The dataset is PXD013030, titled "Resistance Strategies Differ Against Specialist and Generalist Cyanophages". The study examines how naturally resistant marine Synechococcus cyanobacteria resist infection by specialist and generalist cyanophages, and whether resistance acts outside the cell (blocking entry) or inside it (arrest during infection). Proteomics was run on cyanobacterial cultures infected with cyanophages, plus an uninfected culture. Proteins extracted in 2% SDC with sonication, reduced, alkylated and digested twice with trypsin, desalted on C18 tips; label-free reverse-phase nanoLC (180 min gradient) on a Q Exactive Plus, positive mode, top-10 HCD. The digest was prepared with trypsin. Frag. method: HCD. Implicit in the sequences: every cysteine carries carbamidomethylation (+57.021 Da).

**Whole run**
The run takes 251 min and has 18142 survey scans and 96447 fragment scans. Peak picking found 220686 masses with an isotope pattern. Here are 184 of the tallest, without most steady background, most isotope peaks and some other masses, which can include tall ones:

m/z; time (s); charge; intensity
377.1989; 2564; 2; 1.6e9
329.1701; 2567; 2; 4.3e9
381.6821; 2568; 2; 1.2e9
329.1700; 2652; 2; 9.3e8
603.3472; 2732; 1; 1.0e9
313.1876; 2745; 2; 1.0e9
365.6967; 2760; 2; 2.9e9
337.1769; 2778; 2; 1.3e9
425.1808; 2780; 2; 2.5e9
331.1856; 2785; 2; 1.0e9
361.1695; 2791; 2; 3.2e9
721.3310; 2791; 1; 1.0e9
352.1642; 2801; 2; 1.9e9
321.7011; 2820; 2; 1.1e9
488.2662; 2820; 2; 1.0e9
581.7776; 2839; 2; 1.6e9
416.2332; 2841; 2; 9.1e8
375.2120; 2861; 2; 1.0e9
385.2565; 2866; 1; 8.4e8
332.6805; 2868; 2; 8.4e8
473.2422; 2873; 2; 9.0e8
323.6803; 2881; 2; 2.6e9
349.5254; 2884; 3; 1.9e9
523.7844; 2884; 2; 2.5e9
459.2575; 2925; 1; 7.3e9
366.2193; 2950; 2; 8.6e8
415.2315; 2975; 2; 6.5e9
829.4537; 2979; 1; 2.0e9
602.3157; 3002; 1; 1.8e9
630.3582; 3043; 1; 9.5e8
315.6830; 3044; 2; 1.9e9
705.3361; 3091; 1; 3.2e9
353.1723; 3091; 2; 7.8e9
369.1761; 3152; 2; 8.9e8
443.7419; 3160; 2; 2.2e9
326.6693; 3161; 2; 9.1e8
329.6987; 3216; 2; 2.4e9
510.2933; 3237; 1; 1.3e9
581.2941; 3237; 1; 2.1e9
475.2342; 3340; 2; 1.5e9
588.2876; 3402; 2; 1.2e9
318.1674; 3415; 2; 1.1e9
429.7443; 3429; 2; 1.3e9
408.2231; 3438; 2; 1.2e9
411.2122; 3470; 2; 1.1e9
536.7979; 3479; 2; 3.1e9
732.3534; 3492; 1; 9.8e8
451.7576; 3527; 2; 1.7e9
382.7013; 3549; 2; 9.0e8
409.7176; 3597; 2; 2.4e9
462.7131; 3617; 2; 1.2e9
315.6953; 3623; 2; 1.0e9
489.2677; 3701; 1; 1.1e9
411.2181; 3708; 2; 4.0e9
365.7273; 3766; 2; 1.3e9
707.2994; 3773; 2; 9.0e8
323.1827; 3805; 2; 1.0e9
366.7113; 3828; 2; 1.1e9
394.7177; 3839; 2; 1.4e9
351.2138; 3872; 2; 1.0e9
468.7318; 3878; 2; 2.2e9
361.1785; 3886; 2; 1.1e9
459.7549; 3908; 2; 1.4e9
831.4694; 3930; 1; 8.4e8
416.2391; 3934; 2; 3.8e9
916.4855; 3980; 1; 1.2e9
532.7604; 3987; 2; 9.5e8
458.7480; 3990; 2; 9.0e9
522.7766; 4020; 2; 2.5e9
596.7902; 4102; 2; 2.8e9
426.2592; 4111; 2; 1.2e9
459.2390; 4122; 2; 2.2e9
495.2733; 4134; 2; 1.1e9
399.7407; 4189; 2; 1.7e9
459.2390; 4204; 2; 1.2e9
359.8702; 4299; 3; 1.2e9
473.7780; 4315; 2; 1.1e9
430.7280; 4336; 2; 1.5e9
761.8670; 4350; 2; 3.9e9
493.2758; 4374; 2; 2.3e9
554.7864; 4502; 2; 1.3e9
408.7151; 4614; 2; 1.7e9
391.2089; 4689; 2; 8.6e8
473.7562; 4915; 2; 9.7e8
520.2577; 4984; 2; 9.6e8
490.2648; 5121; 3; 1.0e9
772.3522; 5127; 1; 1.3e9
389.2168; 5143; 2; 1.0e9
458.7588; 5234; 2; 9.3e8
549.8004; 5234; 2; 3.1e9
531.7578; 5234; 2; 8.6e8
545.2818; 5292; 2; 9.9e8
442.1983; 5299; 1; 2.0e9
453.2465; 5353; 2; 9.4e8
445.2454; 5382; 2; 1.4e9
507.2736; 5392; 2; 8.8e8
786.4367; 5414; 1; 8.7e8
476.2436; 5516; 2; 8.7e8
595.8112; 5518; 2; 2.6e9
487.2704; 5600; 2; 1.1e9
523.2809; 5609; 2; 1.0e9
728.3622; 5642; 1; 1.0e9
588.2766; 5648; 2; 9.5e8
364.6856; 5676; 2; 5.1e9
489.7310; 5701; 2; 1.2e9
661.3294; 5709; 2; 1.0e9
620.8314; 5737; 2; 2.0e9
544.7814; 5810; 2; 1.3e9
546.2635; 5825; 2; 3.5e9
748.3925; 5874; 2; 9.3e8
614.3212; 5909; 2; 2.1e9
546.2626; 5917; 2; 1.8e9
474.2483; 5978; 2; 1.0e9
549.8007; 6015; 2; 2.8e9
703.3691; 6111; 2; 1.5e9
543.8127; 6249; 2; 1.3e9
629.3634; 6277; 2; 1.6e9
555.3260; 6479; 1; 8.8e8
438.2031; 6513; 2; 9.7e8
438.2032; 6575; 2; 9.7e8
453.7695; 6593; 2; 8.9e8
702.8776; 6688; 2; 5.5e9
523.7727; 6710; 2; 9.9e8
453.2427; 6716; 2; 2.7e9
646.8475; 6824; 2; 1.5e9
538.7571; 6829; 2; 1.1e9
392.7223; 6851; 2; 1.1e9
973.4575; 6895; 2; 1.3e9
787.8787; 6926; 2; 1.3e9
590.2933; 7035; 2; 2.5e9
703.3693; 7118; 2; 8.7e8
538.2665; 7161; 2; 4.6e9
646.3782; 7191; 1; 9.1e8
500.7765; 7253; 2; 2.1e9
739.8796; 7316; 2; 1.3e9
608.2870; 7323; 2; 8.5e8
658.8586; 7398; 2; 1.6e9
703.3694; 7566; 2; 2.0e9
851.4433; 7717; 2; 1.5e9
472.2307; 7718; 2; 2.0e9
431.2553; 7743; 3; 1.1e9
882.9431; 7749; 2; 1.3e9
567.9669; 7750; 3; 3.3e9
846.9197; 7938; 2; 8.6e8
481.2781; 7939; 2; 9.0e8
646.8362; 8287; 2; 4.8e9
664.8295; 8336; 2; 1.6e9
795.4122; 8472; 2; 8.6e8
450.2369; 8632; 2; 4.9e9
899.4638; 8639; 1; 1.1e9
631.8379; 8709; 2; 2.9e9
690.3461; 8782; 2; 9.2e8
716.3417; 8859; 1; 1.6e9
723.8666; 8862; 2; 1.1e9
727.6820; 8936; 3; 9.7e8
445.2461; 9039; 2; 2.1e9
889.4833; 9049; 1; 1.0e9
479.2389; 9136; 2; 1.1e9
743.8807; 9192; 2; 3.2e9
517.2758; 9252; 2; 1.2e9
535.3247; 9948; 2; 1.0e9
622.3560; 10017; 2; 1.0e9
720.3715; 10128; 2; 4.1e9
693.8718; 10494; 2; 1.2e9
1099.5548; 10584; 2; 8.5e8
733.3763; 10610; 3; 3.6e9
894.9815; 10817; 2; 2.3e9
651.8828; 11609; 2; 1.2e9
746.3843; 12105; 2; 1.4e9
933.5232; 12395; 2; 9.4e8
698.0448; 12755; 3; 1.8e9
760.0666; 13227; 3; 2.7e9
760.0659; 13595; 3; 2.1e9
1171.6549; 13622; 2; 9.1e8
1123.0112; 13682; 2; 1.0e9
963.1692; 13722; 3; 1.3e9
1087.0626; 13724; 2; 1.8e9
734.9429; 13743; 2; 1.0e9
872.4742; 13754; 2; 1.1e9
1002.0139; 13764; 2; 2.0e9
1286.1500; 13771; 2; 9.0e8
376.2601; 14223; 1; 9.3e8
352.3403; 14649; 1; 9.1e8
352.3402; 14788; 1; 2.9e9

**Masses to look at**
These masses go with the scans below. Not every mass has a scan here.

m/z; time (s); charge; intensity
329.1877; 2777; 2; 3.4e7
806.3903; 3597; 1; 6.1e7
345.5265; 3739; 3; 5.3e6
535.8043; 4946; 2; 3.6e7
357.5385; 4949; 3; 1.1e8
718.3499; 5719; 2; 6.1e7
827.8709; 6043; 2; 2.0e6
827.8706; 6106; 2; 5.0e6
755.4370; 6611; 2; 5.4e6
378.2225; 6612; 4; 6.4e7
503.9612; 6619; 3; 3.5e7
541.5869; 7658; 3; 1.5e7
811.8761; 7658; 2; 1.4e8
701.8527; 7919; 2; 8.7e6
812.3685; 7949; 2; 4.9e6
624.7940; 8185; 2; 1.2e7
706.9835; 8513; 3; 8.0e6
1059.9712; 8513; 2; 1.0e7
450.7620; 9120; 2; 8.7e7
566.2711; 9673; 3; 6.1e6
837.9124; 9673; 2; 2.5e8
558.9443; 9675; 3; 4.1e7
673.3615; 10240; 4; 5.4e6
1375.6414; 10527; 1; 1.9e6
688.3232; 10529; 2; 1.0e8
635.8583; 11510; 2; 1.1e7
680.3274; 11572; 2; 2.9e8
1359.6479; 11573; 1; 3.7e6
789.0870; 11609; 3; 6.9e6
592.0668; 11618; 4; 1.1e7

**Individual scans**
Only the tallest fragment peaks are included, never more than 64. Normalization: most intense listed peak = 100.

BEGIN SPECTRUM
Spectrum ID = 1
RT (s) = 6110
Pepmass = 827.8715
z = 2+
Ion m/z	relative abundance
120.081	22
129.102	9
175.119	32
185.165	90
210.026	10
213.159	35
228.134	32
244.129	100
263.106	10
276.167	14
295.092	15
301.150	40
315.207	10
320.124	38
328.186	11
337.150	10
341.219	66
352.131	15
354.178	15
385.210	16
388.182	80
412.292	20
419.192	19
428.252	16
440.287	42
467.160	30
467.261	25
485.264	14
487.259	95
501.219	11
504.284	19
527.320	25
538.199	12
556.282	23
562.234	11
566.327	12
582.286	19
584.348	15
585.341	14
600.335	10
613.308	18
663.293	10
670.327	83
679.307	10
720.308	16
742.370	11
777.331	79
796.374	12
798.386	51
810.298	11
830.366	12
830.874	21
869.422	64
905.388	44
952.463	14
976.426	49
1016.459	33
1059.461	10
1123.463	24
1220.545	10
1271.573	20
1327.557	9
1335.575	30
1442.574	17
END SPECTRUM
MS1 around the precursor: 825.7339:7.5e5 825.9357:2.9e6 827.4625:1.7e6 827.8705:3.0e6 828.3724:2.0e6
Peak assignments:
| m/z | ion |
|---|---|
| 175.12 | y1 |
| 276.17 | y2 |
| 663.29 | y5 |
| 720.31 | y6 |
| 777.33 | y7 |
| 905.39 | y8 |
| 976.43 | y9 |
| 1123.46 | y10 |
| 562.23 | y10^2 |
| 1327.56 | y12 |
| 1442.57 | y13 |
| 213.16 | b2 |
| 328.19 | b3 |
| 385.21 | b4 |
| 679.31 | b6 |
| 1059.46 | y10-64 |
| 185.17 | a2 |
| 320.12 | int(DGF) |
| 352.13 | int(GFM[+15.9949]) |
| 467.16 | int(DGFM[+15.9949]) |
| 120.08 | immonium F |
Proposed sequence: VIDGFM[+15.9949]AQGGCP[+15.9949]NTR
Confidence: about even, 55%

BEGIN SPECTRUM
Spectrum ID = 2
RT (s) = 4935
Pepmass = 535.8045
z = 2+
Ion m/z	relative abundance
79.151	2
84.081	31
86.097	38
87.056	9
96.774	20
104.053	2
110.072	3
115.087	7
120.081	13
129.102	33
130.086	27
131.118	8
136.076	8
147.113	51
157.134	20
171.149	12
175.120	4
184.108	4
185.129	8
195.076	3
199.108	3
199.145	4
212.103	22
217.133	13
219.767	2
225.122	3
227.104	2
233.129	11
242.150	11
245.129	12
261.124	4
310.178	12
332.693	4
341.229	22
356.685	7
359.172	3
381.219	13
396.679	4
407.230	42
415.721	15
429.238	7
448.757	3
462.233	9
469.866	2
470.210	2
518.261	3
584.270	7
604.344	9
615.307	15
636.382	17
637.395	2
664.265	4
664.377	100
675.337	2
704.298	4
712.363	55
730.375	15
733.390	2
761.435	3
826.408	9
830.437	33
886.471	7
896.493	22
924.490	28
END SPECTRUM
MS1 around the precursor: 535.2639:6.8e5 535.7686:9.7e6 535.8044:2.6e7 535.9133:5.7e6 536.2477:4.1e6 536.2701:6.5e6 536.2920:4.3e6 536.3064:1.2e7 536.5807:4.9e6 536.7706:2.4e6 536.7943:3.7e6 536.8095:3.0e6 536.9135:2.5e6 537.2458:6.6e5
Peak assignments:
| m/z | ion |
|---|---|
| 147.11 | y1 |
| 310.18 | y2 |
| 407.23 | y3 |
| 730.38 | y6 |
| 886.47 | y7 |
| 185.13 | b2 |
| 341.23 | b3 |
| 664.38 | b6 |
| 332.69 | b6^2 |
| 761.44 | b7 |
| 381.22 | b7^2 |
| 924.49 | b8 |
| 129.10 | y1-18 |
| 130.09 | y1-17 |
| 518.26 | y4-18 |
| 615.31 | y5-18 |
| 712.36 | y6-18 |
| 356.69 | y6-18^2 |
| 157.13 | a2 |
| 636.38 | a6 |
| 896.49 | a8 |
| 199.11 | int(PE-28) |
| 227.10 | int(PE) |
| 233.13 | int(PY-28) |
| 261.12 | int(PY) |
| 584.27 | int(PPEPY) |
| 84.08 | immonium K-17 |
| 86.10 | immonium L/I |
| 136.08 | immonium Y |
Proposed sequence: AIRPPEPYK
Confidence: highly likely, 95%

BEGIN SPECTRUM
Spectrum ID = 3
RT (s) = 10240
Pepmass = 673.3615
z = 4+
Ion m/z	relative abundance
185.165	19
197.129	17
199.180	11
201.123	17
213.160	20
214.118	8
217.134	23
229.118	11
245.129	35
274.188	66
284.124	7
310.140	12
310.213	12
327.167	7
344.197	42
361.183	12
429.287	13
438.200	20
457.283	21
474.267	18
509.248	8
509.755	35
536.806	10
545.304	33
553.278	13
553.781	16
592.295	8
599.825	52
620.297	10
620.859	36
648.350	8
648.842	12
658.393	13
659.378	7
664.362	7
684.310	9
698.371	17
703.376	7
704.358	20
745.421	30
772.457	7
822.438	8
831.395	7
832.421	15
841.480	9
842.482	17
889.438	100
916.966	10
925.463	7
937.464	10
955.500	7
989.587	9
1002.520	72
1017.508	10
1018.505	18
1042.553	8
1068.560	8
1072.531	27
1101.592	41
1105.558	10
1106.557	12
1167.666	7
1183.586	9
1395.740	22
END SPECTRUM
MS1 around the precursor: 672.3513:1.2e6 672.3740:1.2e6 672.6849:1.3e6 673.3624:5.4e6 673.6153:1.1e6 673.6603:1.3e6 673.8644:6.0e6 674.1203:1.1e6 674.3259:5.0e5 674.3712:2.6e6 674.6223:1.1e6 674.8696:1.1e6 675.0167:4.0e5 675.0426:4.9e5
Peak assignments:
| m/z | ion |
|---|---|
| 361.18 | y3 |
| 474.27 | y4 |
| 545.30 | y5 |
| 658.39 | y6 |
| 745.42 | y7 |
| 1101.59 | y10 |
| 599.83 | y11^2 |
| 648.35 | y12^2 |
| 213.16 | b2 |
| 1183.59 | b11 |
| 592.30 | b11^2 |
| 648.84 | b12^2 |
| 1395.74 | b13 |
| 698.37 | b13^2 |
| 916.97 | b17^2 |
| 841.48 | y8-17 |
| 185.17 | a2 |
| 284.12 | int(PEG) |
| 310.14 | int(PPD) |
| 310.21 | int(LVP) |
| 438.20 | int(PPDQ) |
Proposed sequence: LVDPEGQHAHVLVPPDQLSLAIGRE
Confidence: almost certain, 99%

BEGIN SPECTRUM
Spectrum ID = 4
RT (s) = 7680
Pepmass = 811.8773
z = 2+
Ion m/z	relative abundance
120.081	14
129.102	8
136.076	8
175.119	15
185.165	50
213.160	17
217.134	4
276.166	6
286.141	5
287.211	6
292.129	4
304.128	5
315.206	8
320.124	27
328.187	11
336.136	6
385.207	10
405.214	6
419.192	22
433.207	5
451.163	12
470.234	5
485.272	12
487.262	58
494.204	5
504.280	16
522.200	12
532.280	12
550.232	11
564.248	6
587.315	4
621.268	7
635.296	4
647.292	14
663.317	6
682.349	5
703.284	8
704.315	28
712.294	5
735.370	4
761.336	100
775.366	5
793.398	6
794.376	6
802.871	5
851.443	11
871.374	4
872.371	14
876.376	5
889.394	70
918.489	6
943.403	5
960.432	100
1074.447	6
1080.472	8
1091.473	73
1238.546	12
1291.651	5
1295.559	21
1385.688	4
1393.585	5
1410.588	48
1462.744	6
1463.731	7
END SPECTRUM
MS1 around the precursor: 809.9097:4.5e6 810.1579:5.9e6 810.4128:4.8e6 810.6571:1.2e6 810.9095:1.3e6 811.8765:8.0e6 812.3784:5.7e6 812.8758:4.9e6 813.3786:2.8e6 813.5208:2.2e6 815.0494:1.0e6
Peak assignments:
| m/z | ion |
|---|---|
| 175.12 | y1 |
| 276.17 | y2 |
| 487.26 | y4 |
| 647.29 | y5 |
| 704.32 | y6 |
| 761.34 | y7 |
| 889.39 | y8 |
| 960.43 | y9 |
| 1091.47 | y10 |
| 1238.55 | y11 |
| 1295.56 | y12 |
| 1410.59 | y13 |
| 213.16 | b2 |
| 328.19 | b3 |
| 385.21 | b4 |
| 532.28 | b5 |
| 663.32 | b6 |
| 470.23 | y4-17 |
| 872.37 | y8-17 |
| 943.40 | y9-17 |
| 1074.45 | y10-17 |
| 185.17 | a2 |
| 504.28 | a5 |
| 802.87 | precursor-18^2 |
| 286.14 | int(IDG) |
| 320.12 | int(DGF) |
| 336.14 | int(GFM) |
| 433.21 | int(IDGF) |
| 451.16 | int(DGFM) |
| 120.08 | immonium F |
Proposed sequence: VIDGFMAQGGCPNTR
Confidence: almost certain, 99%

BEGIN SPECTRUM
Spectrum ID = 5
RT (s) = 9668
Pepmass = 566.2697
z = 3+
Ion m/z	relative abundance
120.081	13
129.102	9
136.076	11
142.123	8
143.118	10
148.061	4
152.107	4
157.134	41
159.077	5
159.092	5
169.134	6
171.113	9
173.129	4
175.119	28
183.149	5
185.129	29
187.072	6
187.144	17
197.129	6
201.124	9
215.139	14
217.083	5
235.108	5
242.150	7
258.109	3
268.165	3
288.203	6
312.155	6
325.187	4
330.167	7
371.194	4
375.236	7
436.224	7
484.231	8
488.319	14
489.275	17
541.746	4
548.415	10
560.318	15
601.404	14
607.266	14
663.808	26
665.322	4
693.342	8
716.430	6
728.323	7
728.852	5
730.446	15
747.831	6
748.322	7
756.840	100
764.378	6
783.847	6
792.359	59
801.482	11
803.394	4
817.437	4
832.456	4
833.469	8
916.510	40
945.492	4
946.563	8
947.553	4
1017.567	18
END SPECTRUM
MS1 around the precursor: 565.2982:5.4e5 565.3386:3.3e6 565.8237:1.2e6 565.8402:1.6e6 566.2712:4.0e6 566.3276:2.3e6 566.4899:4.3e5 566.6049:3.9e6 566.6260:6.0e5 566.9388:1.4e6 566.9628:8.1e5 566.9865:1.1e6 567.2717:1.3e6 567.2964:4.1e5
Peak assignments:
| m/z | ion |
|---|---|
| 175.12 | y1 |
| 489.28 | y5 |
| 560.32 | y6 |
| 803.39 | y8 |
| 541.75 | y11^2 |
| 607.27 | y12^2 |
| 663.81 | y13^2 |
| 728.32 | y14^2 |
| 756.84 | y15^2 |
| 792.36 | y16^2 |
| 185.13 | b2 |
| 242.15 | b3 |
| 371.19 | b4 |
| 747.83 | y15-18^2 |
| 748.32 | y15-17^2 |
| 783.85 | y16-17^2 |
| 157.13 | a2 |
| 143.12 | int(AV-28) |
| 159.08 | int(SA) |
| 171.11 | int(AV) |
| 187.07 | int(GE) |
| 258.11 | int(AGE) |
Proposed sequence: LAGELMDAANEAGSAVR + a sodium ion in place of a proton (+21.982 Da) (site open)
Confidence: highly likely, 90%

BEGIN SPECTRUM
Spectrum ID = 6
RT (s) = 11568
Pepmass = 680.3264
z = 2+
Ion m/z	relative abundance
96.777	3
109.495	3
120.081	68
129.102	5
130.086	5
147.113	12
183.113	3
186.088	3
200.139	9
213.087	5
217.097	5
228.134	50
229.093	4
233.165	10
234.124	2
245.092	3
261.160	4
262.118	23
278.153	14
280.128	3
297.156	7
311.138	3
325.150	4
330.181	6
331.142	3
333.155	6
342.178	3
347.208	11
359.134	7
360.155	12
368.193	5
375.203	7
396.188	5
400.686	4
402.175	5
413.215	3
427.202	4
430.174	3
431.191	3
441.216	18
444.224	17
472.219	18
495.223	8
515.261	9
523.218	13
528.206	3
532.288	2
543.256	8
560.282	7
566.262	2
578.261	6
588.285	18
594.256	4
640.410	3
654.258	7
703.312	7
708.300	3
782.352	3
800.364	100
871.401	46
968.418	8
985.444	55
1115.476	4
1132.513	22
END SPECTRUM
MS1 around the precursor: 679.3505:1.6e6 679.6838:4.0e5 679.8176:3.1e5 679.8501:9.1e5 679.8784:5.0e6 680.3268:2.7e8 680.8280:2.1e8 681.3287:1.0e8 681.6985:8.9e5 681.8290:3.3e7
Peak assignments:
| m/z | ion |
|---|---|
| 147.11 | y1 |
| 278.15 | y2 |
| 441.22 | y3 |
| 588.29 | y4 |
| 703.31 | y5 |
| 800.36 | y6 |
| 400.69 | y6^2 |
| 871.40 | y7 |
| 985.44 | y8 |
| 1132.51 | y9 |
| 228.13 | b3 |
| 375.20 | b4 |
| 560.28 | b6 |
| 129.10 | y1-18 |
| 130.09 | y1-17 |
| 782.35 | y6-18 |
| 427.20 | y7-18^2 |
| 968.42 | y8-17 |
| 1115.48 | y9-17 |
| 472.22 | b5-17 |
| 543.26 | b6-17 |
| 200.14 | a3 |
| 347.21 | a4 |
| 532.29 | a6 |
| 186.09 | int(NA) |
| 213.09 | int(PD) |
| 233.17 | int(LF-28) |
| 234.12 | int(FN-28) |
| 261.16 | int(LF) |
| 262.12 | int(FN) |
| 311.14 | int(FY) |
| 333.16 | int(FNA) |
| 360.16 | int(PDF) |
| 431.19 | int(APDF) |
| 523.22 | int(PDFY) |
| 654.26 | int(PDFYM) |
| 120.08 | immonium F |
Proposed sequence: GGLFNAPDFYMK
Confidence: almost certain, 99%

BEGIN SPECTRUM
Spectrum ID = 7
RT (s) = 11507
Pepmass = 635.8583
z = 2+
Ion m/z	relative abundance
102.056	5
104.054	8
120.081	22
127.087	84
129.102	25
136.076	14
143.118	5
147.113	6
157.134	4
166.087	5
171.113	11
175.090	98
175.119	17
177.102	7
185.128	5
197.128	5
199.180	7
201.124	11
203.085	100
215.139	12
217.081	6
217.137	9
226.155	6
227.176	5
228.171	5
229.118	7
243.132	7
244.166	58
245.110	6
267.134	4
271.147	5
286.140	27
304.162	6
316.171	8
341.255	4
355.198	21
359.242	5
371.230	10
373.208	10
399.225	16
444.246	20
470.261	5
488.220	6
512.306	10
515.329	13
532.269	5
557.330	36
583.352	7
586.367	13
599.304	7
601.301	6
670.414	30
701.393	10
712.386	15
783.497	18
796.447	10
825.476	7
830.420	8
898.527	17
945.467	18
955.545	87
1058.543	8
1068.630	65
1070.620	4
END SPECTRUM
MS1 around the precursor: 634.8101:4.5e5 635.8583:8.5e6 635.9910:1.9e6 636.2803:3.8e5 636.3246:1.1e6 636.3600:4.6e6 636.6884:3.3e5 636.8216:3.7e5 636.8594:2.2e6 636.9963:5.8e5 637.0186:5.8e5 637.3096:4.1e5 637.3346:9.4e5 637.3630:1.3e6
Peak assignments:
| m/z | ion |
|---|---|
| 147.11 | y1 |
| 244.17 | y2 |
| 373.21 | y3 |
| 444.25 | y4 |
| 557.33 | y5 |
| 670.41 | y6 |
| 783.50 | y7 |
| 898.53 | y8 |
| 955.55 | y9 |
| 1068.63 | y10 |
| 203.09 | b2 |
| 316.17 | b3 |
| 488.22 | b5 |
| 601.30 | b6 |
| 129.10 | y1-18 |
| 226.16 | y2-18 |
| 355.20 | y3-18 |
| 175.09 | a2 |
| 143.12 | int(LG-28) |
| 157.13 | int(IA-28) |
| 171.11 | int(LG) |
| 185.13 | int(IA) |
| 199.18 | int(LI-28) |
| 201.12 | int(DL-28) |
| 227.18 | int(LI) |
| 229.12 | int(DL) |
| 286.14 | int(LGD) |
| 399.23 | int(LGDL) |
| 102.06 | immonium E |
| 104.05 | immonium M |
Proposed sequence: AMLGDLIIAEPK
Confidence: less likely, 35%
Alternatives: AMLGDLILAEPK - less likely, 30%; AMLGDIIIAEPK - less likely, 30%

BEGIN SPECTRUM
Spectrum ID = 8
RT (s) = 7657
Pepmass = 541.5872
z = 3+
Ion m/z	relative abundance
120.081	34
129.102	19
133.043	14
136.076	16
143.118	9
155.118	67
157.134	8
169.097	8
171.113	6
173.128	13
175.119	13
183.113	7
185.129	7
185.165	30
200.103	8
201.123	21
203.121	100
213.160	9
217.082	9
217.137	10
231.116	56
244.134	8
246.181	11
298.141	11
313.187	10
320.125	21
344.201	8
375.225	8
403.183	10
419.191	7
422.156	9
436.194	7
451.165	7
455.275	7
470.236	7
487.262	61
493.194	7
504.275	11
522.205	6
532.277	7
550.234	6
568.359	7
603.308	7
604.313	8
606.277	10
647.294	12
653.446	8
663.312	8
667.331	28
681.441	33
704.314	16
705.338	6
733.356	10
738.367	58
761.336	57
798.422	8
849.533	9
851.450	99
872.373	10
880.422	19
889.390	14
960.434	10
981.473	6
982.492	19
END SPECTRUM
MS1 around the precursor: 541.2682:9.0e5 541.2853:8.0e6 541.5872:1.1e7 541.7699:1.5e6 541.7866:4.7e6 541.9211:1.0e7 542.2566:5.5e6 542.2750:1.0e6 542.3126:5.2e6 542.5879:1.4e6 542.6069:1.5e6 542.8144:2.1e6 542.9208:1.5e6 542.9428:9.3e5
Same neutral mass as scan 4, at another charge and at about the same time. The peaks in common include that scan's b6, y1, y4, y5, y6, y7, y8 and y9.
Peak assignments:
| m/z | ion |
|---|---|
| 175.12 | y1 |
| 487.26 | y4 |
| 244.13 | y4^2 |
| 647.29 | y5 |
| 704.31 | y6 |
| 761.34 | y7 |
| 889.39 | y8 |
| 960.43 | y9 |
| 213.16 | b2 |
| 532.28 | b5 |
| 663.31 | b6 |
| 470.24 | y4-17 |
| 872.37 | y8-17 |
| 436.19 | y8-18^2 |
| 185.17 | a2 |
| 320.13 | int(DGF) |
| 451.17 | int(DGFM) |
| 120.08 | immonium F |
| 133.04 | immonium C(cam) |
Proposed sequence: VIDGFMAQGGCPNTR
Confidence: almost certain, 99%

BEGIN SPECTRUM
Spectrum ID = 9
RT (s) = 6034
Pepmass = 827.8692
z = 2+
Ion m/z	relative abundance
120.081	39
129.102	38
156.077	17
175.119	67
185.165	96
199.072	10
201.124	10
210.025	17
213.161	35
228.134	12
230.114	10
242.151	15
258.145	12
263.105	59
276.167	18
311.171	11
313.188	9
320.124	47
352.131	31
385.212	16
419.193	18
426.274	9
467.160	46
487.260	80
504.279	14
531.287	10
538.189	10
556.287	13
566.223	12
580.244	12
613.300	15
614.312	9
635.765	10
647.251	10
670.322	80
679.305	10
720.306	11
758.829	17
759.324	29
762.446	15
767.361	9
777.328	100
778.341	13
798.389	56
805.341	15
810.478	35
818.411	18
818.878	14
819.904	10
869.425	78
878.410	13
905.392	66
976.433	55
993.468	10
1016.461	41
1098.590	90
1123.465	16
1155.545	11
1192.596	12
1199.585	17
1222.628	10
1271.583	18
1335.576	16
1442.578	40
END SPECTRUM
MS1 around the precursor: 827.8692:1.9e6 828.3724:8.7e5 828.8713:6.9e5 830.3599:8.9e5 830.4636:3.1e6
Peak assignments:
| m/z | ion |
|---|---|
| 175.12 | y1 |
| 276.17 | y2 |
| 720.31 | y6 |
| 777.33 | y7 |
| 905.39 | y8 |
| 976.43 | y9 |
| 1123.47 | y10 |
| 635.77 | y11^2 |
| 1442.58 | y13 |
| 778.34 | y14^2 |
| 213.16 | b2 |
| 385.21 | b4 |
| 679.31 | b6 |
| 878.41 | b8 |
| 759.32 | y7-18 |
| 185.17 | a2 |
| 818.88 | precursor-18^2 |
| 320.12 | int(DGF) |
| 352.13 | int(GFM[+15.9949]) |
| 467.16 | int(DGFM[+15.9949]) |
| 120.08 | immonium F |
Proposed sequence: VIDGFM[+15.9949]AQGGCP[+15.9949]NTR
Confidence: about even, 40%

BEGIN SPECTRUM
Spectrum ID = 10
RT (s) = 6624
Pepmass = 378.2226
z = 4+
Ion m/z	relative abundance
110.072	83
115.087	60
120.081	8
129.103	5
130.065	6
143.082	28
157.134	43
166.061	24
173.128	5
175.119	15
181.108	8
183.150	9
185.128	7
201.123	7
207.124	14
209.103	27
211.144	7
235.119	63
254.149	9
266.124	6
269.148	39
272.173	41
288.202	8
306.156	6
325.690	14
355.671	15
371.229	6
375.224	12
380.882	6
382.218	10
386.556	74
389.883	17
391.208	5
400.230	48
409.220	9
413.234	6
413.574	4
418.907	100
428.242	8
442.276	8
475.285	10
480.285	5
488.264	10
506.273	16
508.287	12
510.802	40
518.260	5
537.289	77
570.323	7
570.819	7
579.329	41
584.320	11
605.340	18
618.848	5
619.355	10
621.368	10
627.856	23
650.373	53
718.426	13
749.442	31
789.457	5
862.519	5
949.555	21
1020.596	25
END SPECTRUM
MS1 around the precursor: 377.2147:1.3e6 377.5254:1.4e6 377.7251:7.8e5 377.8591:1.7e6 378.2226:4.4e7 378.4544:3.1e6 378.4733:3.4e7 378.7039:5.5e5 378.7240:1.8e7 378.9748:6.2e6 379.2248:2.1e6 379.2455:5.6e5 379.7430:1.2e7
Peak assignments:
| m/z | ion |
|---|---|
| 175.12 | y1 |
| 272.17 | y2 |
| 400.23 | y3 |
| 537.29 | y4 |
| 269.15 | y4^2 |
| 650.37 | y5 |
| 325.69 | y5^2 |
| 749.44 | y6 |
| 375.22 | y6^2 |
| 862.52 | y7 |
| 949.56 | y8 |
| 475.29 | y8^2 |
| 1020.60 | y9 |
| 510.80 | y9^2 |
| 579.33 | y10^2 |
| 386.56 | y10^3 |
| 627.86 | y11^2 |
| 418.91 | y11^3 |
| 480.29 | y13^3 |
| 143.08 | b2 |
| 413.57 | b12^3 |
| 382.22 | y3-18 |
| 570.32 | y10-18^2 |
| 570.82 | y10-17^2 |
| 618.85 | y11-18^2 |
| 115.09 | a2 |
| 157.13 | int(AL-28) |
| 173.13 | int(SI-28) |
| 181.11 | int(HA-28) |
| 183.15 | int(LP-28) |
| 185.13 | int(AL) |
| 201.12 | int(SI) |
| 207.12 | int(PH-28) |
| 209.10 | int(HA) |
| 211.14 | int(LP) |
| 235.12 | int(PH) |
| 266.12 | int(HQ) |
| 306.16 | int(PHA) |
| 371.23 | int(ASIV) |
| 409.22 | int(HASI) |
| 506.27 | int(PHASI) |
| 605.34 | int(PHASIV) |
| 110.07 | immonium H |
Proposed sequence: AALPHASIVLHQPR
Confidence: almost certain, 99%

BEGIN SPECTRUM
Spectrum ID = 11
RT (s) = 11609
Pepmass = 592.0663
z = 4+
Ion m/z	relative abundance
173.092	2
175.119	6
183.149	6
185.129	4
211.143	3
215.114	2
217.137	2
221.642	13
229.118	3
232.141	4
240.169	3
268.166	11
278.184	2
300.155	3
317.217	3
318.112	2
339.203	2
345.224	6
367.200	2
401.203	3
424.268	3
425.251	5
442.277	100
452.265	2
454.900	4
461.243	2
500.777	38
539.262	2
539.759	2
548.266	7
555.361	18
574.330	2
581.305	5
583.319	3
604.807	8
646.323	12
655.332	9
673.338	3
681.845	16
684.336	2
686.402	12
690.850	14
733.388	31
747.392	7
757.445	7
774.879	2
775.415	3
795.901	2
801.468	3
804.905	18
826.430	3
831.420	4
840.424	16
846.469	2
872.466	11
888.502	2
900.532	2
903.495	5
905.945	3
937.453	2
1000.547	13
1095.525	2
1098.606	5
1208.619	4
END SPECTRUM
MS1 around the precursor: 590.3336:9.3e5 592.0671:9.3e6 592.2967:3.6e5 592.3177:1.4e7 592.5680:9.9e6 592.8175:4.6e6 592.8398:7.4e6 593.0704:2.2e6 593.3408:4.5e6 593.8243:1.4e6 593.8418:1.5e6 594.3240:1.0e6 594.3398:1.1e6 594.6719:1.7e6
Peak assignments:
| m/z | ion |
|---|---|
| 175.12 | y1 |
| 232.14 | y2 |
| 345.22 | y3 |
| 442.28 | y4 |
| 221.64 | y4^2 |
| 555.36 | y5 |
| 278.18 | y5^2 |
| 686.40 | y6 |
| 757.45 | y7 |
| 872.47 | y8 |
| 452.27 | b4 |
| 581.31 | b5 |
| 937.45 | b8 |
| 1095.53 | b10 |
| 548.27 | b10^2 |
| 1208.62 | b11 |
| 604.81 | b11^2 |
| 655.33 | b12^2 |
| 690.85 | b13^2 |
| 747.39 | b14^2 |
| 804.91 | b15^2 |
| 840.42 | b16^2 |
| 905.95 | b17^2 |
| 215.11 | y2-17 |
| 424.27 | y4-18 |
| 425.25 | y4-17 |
| 539.26 | b10-18^2 |
| 646.32 | b12-18^2 |
| 681.85 | b13-18^2 |
| 795.90 | b15-18^2 |
| 831.42 | b16-18^2 |
| 173.09 | int(TA) |
| 183.15 | int(IP-28) |
| 185.13 | int(AI) |
| 211.14 | int(IP) |
| 229.12 | int(ID) |
| 268.17 | int(PIG) |
| 300.16 | int(AID) |
| 318.11 | int(DAM) |
| 401.20 | int(TAID) |
| 539.76 | b10-18^2 M+1 |
Proposed sequence: KSVHEPMQTGITAIDAMIPIGR
Confidence: almost certain, 99%

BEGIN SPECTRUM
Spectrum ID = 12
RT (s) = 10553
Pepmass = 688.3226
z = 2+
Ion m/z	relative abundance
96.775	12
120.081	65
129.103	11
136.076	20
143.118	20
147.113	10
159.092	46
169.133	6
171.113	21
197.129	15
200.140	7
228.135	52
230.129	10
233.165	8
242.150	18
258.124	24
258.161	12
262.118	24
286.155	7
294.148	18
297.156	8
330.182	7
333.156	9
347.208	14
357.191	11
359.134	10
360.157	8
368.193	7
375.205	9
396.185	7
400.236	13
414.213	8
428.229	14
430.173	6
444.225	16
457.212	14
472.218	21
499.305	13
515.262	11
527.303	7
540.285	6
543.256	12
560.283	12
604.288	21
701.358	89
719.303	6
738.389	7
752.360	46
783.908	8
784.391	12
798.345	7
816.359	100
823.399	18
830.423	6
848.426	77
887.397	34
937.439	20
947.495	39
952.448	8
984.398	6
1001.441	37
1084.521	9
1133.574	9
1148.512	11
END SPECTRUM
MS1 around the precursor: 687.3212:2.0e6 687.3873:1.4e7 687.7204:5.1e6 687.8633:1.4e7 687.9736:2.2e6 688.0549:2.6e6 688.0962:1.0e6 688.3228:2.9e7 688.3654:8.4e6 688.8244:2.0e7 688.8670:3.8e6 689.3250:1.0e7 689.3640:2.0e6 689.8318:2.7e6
Against scan 6, the neutral mass is about 15.99 Da heavier. Shared peaks include that scan's b3, b4, b6 and y1. Moved by the same mass: that scan's y2 to 294.15, y3 to 457.21, y5 to 719.30, y6 to 816.36, y7 to 887.40.
Peak assignments:
| m/z | ion |
|---|---|
| 147.11 | y1 |
| 294.15 | y2 |
| 457.21 | y3 |
| 719.30 | y5 |
| 816.36 | y6 |
| 887.40 | y7 |
| 1001.44 | y8 |
| 1148.51 | y9 |
| 228.14 | b3 |
| 375.21 | b4 |
| 560.28 | b6 |
| 129.10 | y1-18 |
| 540.29 | y4-64 |
| 752.36 | y6-64 |
| 798.35 | y6-18 |
| 823.40 | y7-64 |
| 937.44 | y8-64 |
| 357.19 | b4-18 |
| 472.22 | b5-17 |
| 543.26 | b6-17 |
| 200.14 | a3 |
| 347.21 | a4 |
| 333.16 | int(FNA) |
| 360.16 | int(PDF) |
| 120.08 | immonium F |
| 136.08 | immonium Y |
Proposed sequence: GGLFNAPDFYM[+15.9949]K
Confidence: almost certain, 99%

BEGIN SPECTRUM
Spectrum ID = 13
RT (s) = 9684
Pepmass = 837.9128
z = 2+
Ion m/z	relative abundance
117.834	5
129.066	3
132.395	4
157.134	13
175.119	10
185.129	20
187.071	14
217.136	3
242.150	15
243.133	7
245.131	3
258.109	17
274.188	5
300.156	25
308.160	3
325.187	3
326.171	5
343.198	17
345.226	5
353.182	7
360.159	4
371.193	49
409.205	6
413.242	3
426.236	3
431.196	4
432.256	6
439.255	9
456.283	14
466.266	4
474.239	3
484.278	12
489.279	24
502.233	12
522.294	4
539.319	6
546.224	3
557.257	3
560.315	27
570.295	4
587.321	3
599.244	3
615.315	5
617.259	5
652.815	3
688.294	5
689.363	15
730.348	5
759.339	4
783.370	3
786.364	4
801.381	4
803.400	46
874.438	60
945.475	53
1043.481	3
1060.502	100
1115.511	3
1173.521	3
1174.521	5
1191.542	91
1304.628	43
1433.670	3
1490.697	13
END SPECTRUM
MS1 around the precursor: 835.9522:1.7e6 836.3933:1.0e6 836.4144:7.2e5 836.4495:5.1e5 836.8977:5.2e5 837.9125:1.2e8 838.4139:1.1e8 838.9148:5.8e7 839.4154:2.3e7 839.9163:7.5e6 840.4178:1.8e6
Compared with scan 5, this peptide measures about 21.98 Da lighter. The peaks in common include scan 5's b2, b3, b4, y1, y5, y6 and y8. Moved by the same mass, divided by the ion's charge: that scan's y13^2 to 652.82.
Peak assignments:
| m/z | ion |
|---|---|
| 175.12 | y1 |
| 274.19 | y2 |
| 345.23 | y3 |
| 432.26 | y4 |
| 489.28 | y5 |
| 560.32 | y6 |
| 689.36 | y7 |
| 803.40 | y8 |
| 874.44 | y9 |
| 945.48 | y10 |
| 1060.50 | y11 |
| 1191.54 | y12 |
| 1304.63 | y13 |
| 652.82 | y13^2 |
| 1433.67 | y14 |
| 1490.70 | y15 |
| 185.13 | b2 |
| 242.15 | b3 |
| 371.19 | b4 |
| 484.28 | b5 |
| 615.32 | b6 |
| 730.35 | b7 |
| 801.38 | b8 |
| 1115.51 | b11 |
| 1043.48 | y11-17 |
| 1174.52 | y12-17 |
| 353.18 | b4-18 |
| 466.27 | b5-18 |
| 783.37 | b8-18 |
| 157.13 | a2 |
| 343.20 | a4 |
| 456.28 | a5 |
| 587.32 | a6 |
| 129.07 | int(AG) |
| 187.07 | int(GE) |
| 217.14 | int(LM-28) |
| 243.13 | int(EL) |
| 245.13 | int(LM) |
| 258.11 | int(AGE) |
| 300.16 | int(GEL) |
| 360.16 | int(LMD) |
| 431.20 | int(GELM) |
Proposed sequence: LAGELMDAANEAGSAVR
Confidence: almost certain, 99%

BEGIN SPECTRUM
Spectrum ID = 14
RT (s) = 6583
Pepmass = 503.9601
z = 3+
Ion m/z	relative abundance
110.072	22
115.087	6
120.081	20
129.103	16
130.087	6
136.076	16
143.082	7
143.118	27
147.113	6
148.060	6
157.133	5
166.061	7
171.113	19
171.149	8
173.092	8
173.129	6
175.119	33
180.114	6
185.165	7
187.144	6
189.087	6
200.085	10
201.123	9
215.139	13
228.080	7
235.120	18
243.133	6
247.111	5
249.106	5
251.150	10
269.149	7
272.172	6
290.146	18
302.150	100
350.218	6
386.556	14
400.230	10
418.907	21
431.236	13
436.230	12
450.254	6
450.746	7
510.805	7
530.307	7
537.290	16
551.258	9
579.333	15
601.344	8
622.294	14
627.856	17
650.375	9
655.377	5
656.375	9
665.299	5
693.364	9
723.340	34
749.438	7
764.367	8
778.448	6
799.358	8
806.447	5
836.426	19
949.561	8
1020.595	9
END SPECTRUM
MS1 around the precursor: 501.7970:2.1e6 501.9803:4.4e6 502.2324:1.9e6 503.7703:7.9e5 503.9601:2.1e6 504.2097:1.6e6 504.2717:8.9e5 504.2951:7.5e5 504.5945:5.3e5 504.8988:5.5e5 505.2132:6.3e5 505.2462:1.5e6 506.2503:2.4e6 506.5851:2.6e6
The same neutral mass as scan 10, at another charge. Recurring here: that scan's y5, y6, y8, y9, y9^2, y10^2, y11^2 and y11^3.
Peak assignments:
| m/z | ion |
|---|---|
| 175.12 | y1 |
| 272.17 | y2 |
| 400.23 | y3 |
| 537.29 | y4 |
| 269.15 | y4^2 |
| 650.38 | y5 |
| 749.44 | y6 |
| 949.56 | y8 |
| 1020.60 | y9 |
| 510.81 | y9^2 |
| 579.33 | y10^2 |
| 627.86 | y11^2 |
| 418.91 | y11^3 |
| 143.08 | b2 |
| 115.09 | a2 |
| 350.22 | int(VLH) |
| 110.07 | immonium H |
Proposed sequence: AALPHASIVLHQPR
Confidence: almost certain, 99%

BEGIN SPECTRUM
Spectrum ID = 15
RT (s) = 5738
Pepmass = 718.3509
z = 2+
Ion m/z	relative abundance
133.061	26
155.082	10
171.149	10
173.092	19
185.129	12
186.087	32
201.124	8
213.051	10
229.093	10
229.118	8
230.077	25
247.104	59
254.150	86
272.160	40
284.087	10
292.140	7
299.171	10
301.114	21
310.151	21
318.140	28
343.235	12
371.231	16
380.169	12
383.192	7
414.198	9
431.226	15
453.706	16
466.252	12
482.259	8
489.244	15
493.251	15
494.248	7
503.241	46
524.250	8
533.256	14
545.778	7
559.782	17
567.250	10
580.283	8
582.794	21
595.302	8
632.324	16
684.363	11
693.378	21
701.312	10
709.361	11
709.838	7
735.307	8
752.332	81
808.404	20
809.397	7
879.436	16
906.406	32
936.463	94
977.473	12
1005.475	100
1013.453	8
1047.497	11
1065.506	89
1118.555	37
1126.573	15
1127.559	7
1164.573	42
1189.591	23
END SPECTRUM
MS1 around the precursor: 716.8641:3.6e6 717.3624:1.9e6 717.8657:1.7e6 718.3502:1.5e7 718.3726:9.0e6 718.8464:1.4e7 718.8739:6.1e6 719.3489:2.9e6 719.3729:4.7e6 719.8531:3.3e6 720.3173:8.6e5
Peak assignments: no assignments
Proposed sequence: unidentified

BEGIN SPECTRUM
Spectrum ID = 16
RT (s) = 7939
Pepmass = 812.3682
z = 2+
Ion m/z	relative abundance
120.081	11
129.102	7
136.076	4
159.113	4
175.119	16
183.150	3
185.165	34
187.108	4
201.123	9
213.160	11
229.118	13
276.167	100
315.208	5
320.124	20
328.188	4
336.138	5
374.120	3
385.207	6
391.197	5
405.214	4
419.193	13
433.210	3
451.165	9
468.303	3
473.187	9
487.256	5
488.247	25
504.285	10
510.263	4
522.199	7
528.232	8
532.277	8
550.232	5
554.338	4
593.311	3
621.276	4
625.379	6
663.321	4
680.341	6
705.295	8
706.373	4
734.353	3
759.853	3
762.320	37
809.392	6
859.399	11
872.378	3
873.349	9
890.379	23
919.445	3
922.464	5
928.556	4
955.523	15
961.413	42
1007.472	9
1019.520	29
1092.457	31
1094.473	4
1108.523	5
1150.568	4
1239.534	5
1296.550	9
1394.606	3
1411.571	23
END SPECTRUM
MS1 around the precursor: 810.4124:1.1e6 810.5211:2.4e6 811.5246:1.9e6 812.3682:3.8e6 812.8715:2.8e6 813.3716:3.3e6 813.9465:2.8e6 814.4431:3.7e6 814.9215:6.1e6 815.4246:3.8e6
Against scan 4, this peptide measures about 0.98 Da heavier. The peaks in common include scan 4's b2, b3, b4, b5, b6, y1 and y2. Moved by the same mass: scan 4's y4 to 488.25, y6 to 705.30, y7 to 762.32, y8 to 890.38, y9 to 961.41.
Peak assignments:
| m/z | ion |
|---|---|
| 175.12 | y1 |
| 276.17 | y2 |
| 391.20 | y3 |
| 488.25 | y4 |
| 705.30 | y6 |
| 762.32 | y7 |
| 890.38 | y8 |
| 961.41 | y9 |
| 1092.46 | y10 |
| 1239.53 | y11 |
| 1296.55 | y12 |
| 1411.57 | y13 |
| 213.16 | b2 |
| 328.19 | b3 |
| 385.21 | b4 |
| 532.28 | b5 |
| 663.32 | b6 |
| 734.35 | b7 |
| 919.45 | b9 |
| 872.38 | y8-18 |
| 873.35 | y8-17 |
| 185.17 | a2 |
| 504.29 | a5 |
| 201.12 | int(ID-28) |
| 229.12 | int(ID) |
| 320.12 | int(DGF) |
| 336.14 | int(GFM) |
| 433.21 | int(IDGF) |
| 451.17 | int(DGFM) |
| 120.08 | immonium F |
Proposed sequence: VIDGFMAQGGCPN[+0.9840]TR
Confidence: almost certain, 99%

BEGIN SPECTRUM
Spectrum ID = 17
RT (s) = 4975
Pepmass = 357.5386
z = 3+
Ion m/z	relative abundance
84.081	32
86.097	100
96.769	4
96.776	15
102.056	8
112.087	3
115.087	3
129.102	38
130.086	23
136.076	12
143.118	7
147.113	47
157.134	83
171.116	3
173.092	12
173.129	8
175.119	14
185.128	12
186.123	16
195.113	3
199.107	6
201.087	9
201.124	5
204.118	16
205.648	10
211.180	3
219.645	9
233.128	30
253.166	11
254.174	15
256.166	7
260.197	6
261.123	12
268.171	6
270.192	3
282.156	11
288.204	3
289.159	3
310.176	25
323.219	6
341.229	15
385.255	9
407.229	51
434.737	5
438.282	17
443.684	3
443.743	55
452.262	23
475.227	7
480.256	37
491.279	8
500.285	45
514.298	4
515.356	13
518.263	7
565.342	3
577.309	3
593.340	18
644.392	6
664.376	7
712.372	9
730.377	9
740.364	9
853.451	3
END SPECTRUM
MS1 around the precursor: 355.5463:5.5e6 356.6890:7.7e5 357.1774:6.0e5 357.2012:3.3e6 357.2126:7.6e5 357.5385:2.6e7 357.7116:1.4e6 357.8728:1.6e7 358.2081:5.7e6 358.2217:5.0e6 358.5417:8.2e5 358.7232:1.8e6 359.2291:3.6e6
The same neutral mass as scan 2, in a different charge state. The peaks in common include that scan's b2, b3, b6, y1, y2, y3 and y6.
Peak assignments:
| m/z | ion |
|---|---|
| 147.11 | y1 |
| 310.18 | y2 |
| 407.23 | y3 |
| 204.12 | y3^2 |
| 730.38 | y6 |
| 443.74 | y7^2 |
| 500.29 | y8^2 |
| 185.13 | b2 |
| 341.23 | b3 |
| 171.12 | b3^2 |
| 438.28 | b4 |
| 219.65 | b4^2 |
| 268.17 | b5^2 |
| 664.38 | b6 |
| 129.10 | y1-18 |
| 130.09 | y1-17 |
| 518.26 | y4-18 |
| 712.37 | y6-18 |
| 434.74 | y7-18^2 |
| 491.28 | y8-18^2 |
| 323.22 | b3-18 |
| 157.13 | a2 |
| 195.11 | int(PP) |
| 233.13 | int(PY-28) |
| 261.12 | int(PY) |
| 270.19 | int(IR) |
| 480.26 | int(RPPE) |
| 84.08 | immonium K-17 |
| 86.10 | immonium L/I |
| 102.06 | immonium E |
| 112.09 | immonium R-17 |
| 136.08 | immonium Y |
Proposed sequence: AIRPPEPYK
Confidence: almost certain, 99%

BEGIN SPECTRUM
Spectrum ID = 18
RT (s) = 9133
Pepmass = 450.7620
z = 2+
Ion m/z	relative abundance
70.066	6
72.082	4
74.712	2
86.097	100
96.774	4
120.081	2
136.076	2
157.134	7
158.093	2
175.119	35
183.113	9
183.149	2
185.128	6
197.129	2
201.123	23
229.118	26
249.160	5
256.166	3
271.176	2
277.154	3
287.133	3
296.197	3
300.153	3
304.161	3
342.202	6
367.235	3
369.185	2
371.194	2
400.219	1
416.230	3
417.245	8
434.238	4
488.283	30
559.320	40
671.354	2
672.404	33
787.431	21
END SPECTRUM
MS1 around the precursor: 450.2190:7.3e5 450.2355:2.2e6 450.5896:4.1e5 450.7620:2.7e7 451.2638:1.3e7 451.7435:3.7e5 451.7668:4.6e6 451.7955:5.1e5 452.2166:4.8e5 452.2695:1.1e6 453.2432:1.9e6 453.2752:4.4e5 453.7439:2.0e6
Peak assignments:
| m/z | ion |
|---|---|
| 175.12 | y1 |
| 304.16 | y2 |
| 417.25 | y3 |
| 488.28 | y4 |
| 559.32 | y5 |
| 672.40 | y6 |
| 787.43 | y7 |
| 229.12 | b2 |
| 342.20 | b3 |
| 158.09 | y1-17 |
| 287.13 | y2-17 |
| 400.22 | y3-17 |
| 201.12 | a2 |
| 157.13 | int(LA-28) |
| 185.13 | int(LA) |
| 256.17 | int(LAA) |
| 300.15 | int(DLA) |
| 371.19 | int(DLAA) |
| 86.10 | immonium L/I |
Proposed sequence: LDLAALER
Confidence: almost certain, 99%

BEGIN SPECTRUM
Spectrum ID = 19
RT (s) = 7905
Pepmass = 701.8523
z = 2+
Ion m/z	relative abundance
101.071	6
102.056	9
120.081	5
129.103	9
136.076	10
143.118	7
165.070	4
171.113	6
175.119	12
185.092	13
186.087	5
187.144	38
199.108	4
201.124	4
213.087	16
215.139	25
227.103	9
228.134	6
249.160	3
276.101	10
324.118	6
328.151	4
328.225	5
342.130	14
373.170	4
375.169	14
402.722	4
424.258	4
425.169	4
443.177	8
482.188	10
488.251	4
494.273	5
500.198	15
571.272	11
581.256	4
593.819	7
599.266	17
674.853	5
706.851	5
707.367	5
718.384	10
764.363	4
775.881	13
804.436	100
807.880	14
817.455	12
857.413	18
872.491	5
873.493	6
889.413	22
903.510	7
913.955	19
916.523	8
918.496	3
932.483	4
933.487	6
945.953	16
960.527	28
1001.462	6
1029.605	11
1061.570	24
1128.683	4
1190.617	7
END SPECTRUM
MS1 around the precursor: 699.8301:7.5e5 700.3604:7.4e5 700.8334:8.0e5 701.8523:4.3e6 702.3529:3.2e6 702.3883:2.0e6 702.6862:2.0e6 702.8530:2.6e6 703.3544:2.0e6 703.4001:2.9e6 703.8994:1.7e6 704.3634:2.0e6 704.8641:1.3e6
Peak assignments:
| m/z | ion |
|---|---|
| 175.12 | y1 |
| 494.27 | y4 |
| 804.44 | y7 |
| 402.72 | y7^2 |
| 903.51 | y8 |
| 960.53 | y9 |
| 1061.57 | y10 |
| 1190.62 | y11 |
| 213.09 | b2 |
| 342.13 | b3 |
| 443.18 | b4 |
| 500.20 | b5 |
| 599.27 | b6 |
| 324.12 | b3-18 |
| 425.17 | b4-18 |
| 482.19 | b5-18 |
| 581.26 | b6-18 |
| 185.09 | a2 |
| 571.27 | a6 |
| 199.11 | int(PE-28) |
| 227.10 | int(PE) |
| 328.15 | int(PET) |
| 102.06 | immonium E |
| 136.08 | immonium Y |
Proposed sequence: DPETGVPNVGVYR
Confidence: almost certain, 99%

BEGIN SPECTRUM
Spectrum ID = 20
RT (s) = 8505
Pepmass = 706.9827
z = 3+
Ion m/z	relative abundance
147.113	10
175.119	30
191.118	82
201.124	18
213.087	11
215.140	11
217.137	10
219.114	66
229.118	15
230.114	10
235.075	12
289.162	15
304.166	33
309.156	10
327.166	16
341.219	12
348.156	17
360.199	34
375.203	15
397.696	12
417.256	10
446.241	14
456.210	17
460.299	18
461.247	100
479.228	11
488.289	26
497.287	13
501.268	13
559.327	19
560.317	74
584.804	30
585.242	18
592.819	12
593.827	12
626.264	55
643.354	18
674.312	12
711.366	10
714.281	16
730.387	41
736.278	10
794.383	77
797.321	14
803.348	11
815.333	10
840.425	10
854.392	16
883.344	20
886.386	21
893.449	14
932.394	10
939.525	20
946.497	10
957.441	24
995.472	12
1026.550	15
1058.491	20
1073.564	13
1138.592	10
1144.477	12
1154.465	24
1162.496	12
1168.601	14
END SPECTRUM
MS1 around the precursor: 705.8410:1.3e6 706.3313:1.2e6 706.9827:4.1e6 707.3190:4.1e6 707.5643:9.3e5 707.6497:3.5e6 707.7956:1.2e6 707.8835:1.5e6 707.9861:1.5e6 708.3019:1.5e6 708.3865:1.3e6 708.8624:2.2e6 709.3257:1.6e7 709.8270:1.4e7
Peak assignments:
| m/z | ion |
|---|---|
| 175.12 | y1 |
| 289.16 | y2 |
| 360.20 | y3 |
| 461.25 | y4 |
| 560.32 | y5 |
| 794.38 | y7 |
| 397.70 | y7^2 |
| 957.44 | y8 |
| 479.23 | y8^2 |
| 1058.49 | y9 |
| 886.39 | y15^2 |
| 219.11 | b2 |
| 348.16 | b3 |
| 674.31 | b6 |
| 803.35 | b7 |
| 932.39 | b8 |
| 1162.50 | b10 |
| 643.35 | y6-64 |
| 730.39 | y7-64 |
| 893.45 | y8-64 |
| 854.39 | y15-64^2 |
| 1144.48 | b10-18 |
| 191.12 | a2 |
| 201.12 | int(VT) |
| 230.11 | int(TQ) |
| 235.08 | int(SM[+15.9949]) |
| 309.16 | int(PTQ-18) |
| 327.17 | int(PTQ) |
| 456.21 | int(EPTQ) |
Proposed sequence: AFEPTQEEETYSM[+15.9949]VTANR
Confidence: almost certain, 99%

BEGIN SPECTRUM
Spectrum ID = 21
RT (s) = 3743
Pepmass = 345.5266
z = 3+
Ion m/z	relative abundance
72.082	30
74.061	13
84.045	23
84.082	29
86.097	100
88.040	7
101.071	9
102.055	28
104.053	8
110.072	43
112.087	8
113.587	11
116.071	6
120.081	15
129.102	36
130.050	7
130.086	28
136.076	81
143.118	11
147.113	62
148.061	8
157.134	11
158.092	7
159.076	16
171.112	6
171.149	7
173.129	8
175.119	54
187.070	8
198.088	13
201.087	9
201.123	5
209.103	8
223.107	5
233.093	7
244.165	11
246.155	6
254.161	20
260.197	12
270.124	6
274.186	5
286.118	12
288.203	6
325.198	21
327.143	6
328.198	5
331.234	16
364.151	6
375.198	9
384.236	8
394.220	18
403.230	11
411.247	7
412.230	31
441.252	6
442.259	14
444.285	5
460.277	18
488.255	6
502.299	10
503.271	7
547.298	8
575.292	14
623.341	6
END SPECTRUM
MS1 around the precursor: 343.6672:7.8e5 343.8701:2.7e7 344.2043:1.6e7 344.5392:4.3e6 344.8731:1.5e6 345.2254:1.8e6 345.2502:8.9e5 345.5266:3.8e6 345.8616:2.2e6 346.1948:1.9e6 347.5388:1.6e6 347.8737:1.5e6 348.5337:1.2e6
Peak assignments: no assignments
Proposed sequence: no confident match

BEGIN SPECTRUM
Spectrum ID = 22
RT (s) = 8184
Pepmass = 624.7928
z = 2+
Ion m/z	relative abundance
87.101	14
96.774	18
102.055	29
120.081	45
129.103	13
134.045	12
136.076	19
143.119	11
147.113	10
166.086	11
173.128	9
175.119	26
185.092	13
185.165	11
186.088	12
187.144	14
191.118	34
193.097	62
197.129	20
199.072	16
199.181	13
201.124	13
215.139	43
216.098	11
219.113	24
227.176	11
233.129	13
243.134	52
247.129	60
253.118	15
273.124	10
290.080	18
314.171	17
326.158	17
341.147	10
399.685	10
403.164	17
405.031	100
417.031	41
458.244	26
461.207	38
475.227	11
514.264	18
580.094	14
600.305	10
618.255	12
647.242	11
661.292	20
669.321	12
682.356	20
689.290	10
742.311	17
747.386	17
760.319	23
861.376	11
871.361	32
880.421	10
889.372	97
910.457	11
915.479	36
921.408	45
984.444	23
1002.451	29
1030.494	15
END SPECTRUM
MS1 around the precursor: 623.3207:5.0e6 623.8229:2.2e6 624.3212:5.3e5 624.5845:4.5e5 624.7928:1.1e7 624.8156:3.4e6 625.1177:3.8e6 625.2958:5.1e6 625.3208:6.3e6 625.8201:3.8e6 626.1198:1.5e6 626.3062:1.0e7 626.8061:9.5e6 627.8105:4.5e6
Peak assignments:
| m/z | ion |
|---|---|
| 134.05 | y1 |
| 247.13 | y2 |
| 243.13 | b2 |
| 314.17 | b3 |
| 600.31 | b7 |
| 760.32 | b8 |
| 889.37 | b9 |
| 1002.45 | b10 |
| 742.31 | b8-18 |
| 871.36 | b9-18 |
| 984.44 | b10-18 |
| 215.14 | a2 |
| 861.38 | a9 |
| 186.09 | int(AGG) |
| 216.10 | int(GGT) |
| 403.16 | int(CEI) |
| 102.06 | immonium E |
Proposed sequence: IEAAGGTCEILD
Confidence: about even, 45%
Alternatives: IEAAGGTCEIID - about even, 45%

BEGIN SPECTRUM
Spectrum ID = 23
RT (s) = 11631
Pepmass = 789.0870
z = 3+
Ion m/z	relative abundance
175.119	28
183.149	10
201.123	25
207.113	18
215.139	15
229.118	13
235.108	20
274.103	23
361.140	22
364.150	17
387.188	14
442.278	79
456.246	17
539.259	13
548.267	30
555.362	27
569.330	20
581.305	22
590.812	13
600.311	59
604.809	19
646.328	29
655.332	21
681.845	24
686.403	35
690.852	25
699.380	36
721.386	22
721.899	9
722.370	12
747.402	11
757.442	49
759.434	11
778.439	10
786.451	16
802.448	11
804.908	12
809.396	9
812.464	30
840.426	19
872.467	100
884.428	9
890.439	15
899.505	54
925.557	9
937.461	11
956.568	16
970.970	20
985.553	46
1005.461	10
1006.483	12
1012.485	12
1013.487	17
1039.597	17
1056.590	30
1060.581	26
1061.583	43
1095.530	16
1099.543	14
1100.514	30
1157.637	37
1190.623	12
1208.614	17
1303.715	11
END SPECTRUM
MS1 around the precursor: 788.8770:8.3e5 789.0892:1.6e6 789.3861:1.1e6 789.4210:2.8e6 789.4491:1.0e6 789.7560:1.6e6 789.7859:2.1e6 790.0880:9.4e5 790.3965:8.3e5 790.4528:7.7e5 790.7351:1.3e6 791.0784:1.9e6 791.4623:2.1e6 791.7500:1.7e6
Same neutral mass as scan 11, in a different charge state and at about the same time. The peaks in common include that scan's b15^2, b16^2, y1, y4, y5, y6, y7 and y8.
Peak assignments:
| m/z | ion |
|---|---|
| 175.12 | y1 |
| 442.28 | y4 |
| 555.36 | y5 |
| 686.40 | y6 |
| 757.44 | y7 |
| 872.47 | y8 |
| 985.55 | y9 |
| 1056.59 | y10 |
| 1157.64 | y11 |
| 581.31 | b5 |
| 809.40 | b7 |
| 937.46 | b8 |
| 1095.53 | b10 |
| 548.27 | b10^2 |
| 1208.61 | b11 |
| 604.81 | b11^2 |
| 655.33 | b12^2 |
| 690.85 | b13^2 |
| 804.91 | b15^2 |
| 840.43 | b16^2 |
| 539.26 | b10-18^2 |
| 646.33 | b12-18^2 |
| 681.85 | b13-18^2 |
| 201.12 | int(ID-28) |
| 215.14 | int(IT) |
| 229.12 | int(ID) |
Proposed sequence: KSVHEPMQTGITAIDAMIPIGR
Confidence: almost certain, 99%

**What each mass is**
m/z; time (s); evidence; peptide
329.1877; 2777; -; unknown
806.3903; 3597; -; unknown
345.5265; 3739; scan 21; unknown
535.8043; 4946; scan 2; AIRPPEPYK
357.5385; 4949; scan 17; AIRPPEPYK
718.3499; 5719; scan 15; unknown
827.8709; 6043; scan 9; VIDGFM[+15.9949]AQGGCP[+15.9949]NTR (only a guess)
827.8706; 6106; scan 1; VIDGFM[+15.9949]AQGGCP[+15.9949]NTR (uncertain)
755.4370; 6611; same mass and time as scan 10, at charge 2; AALPHASIVLHQPR
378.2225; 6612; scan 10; AALPHASIVLHQPR
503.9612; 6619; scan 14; AALPHASIVLHQPR
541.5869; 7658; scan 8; VIDGFMAQGGCPNTR
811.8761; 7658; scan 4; VIDGFMAQGGCPNTR
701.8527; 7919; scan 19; DPETGVPNVGVYR
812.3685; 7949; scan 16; VIDGFMAQGGCPN[+0.9840]TR
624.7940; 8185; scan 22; IEAAGGTCEILD (I or L uncertain)
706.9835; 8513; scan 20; AFEPTQEEETYSM[+15.9949]VTANR
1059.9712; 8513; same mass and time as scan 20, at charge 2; AFEPTQEEETYSM[+15.9949]VTANR
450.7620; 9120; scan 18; LDLAALER
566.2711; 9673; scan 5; LAGELMDAANEAGSAVR and a sodium ion in place of a proton (+21.982 Da), position not fixed by the fragments
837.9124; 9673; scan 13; LAGELMDAANEAGSAVR
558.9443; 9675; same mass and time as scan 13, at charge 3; LAGELMDAANEAGSAVR
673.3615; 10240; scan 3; LVDPEGQHAHVLVPPDQLSLAIGRE
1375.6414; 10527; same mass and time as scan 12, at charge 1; GGLFNAPDFYM[+15.9949]K
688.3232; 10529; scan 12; GGLFNAPDFYM[+15.9949]K
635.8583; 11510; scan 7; AMLGDLIIAEPK (I or L uncertain)
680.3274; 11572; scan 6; GGLFNAPDFYMK
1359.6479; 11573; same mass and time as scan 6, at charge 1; GGLFNAPDFYMK
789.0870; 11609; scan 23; KSVHEPMQTGITAIDAMIPIGR
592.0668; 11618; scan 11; KSVHEPMQTGITAIDAMIPIGR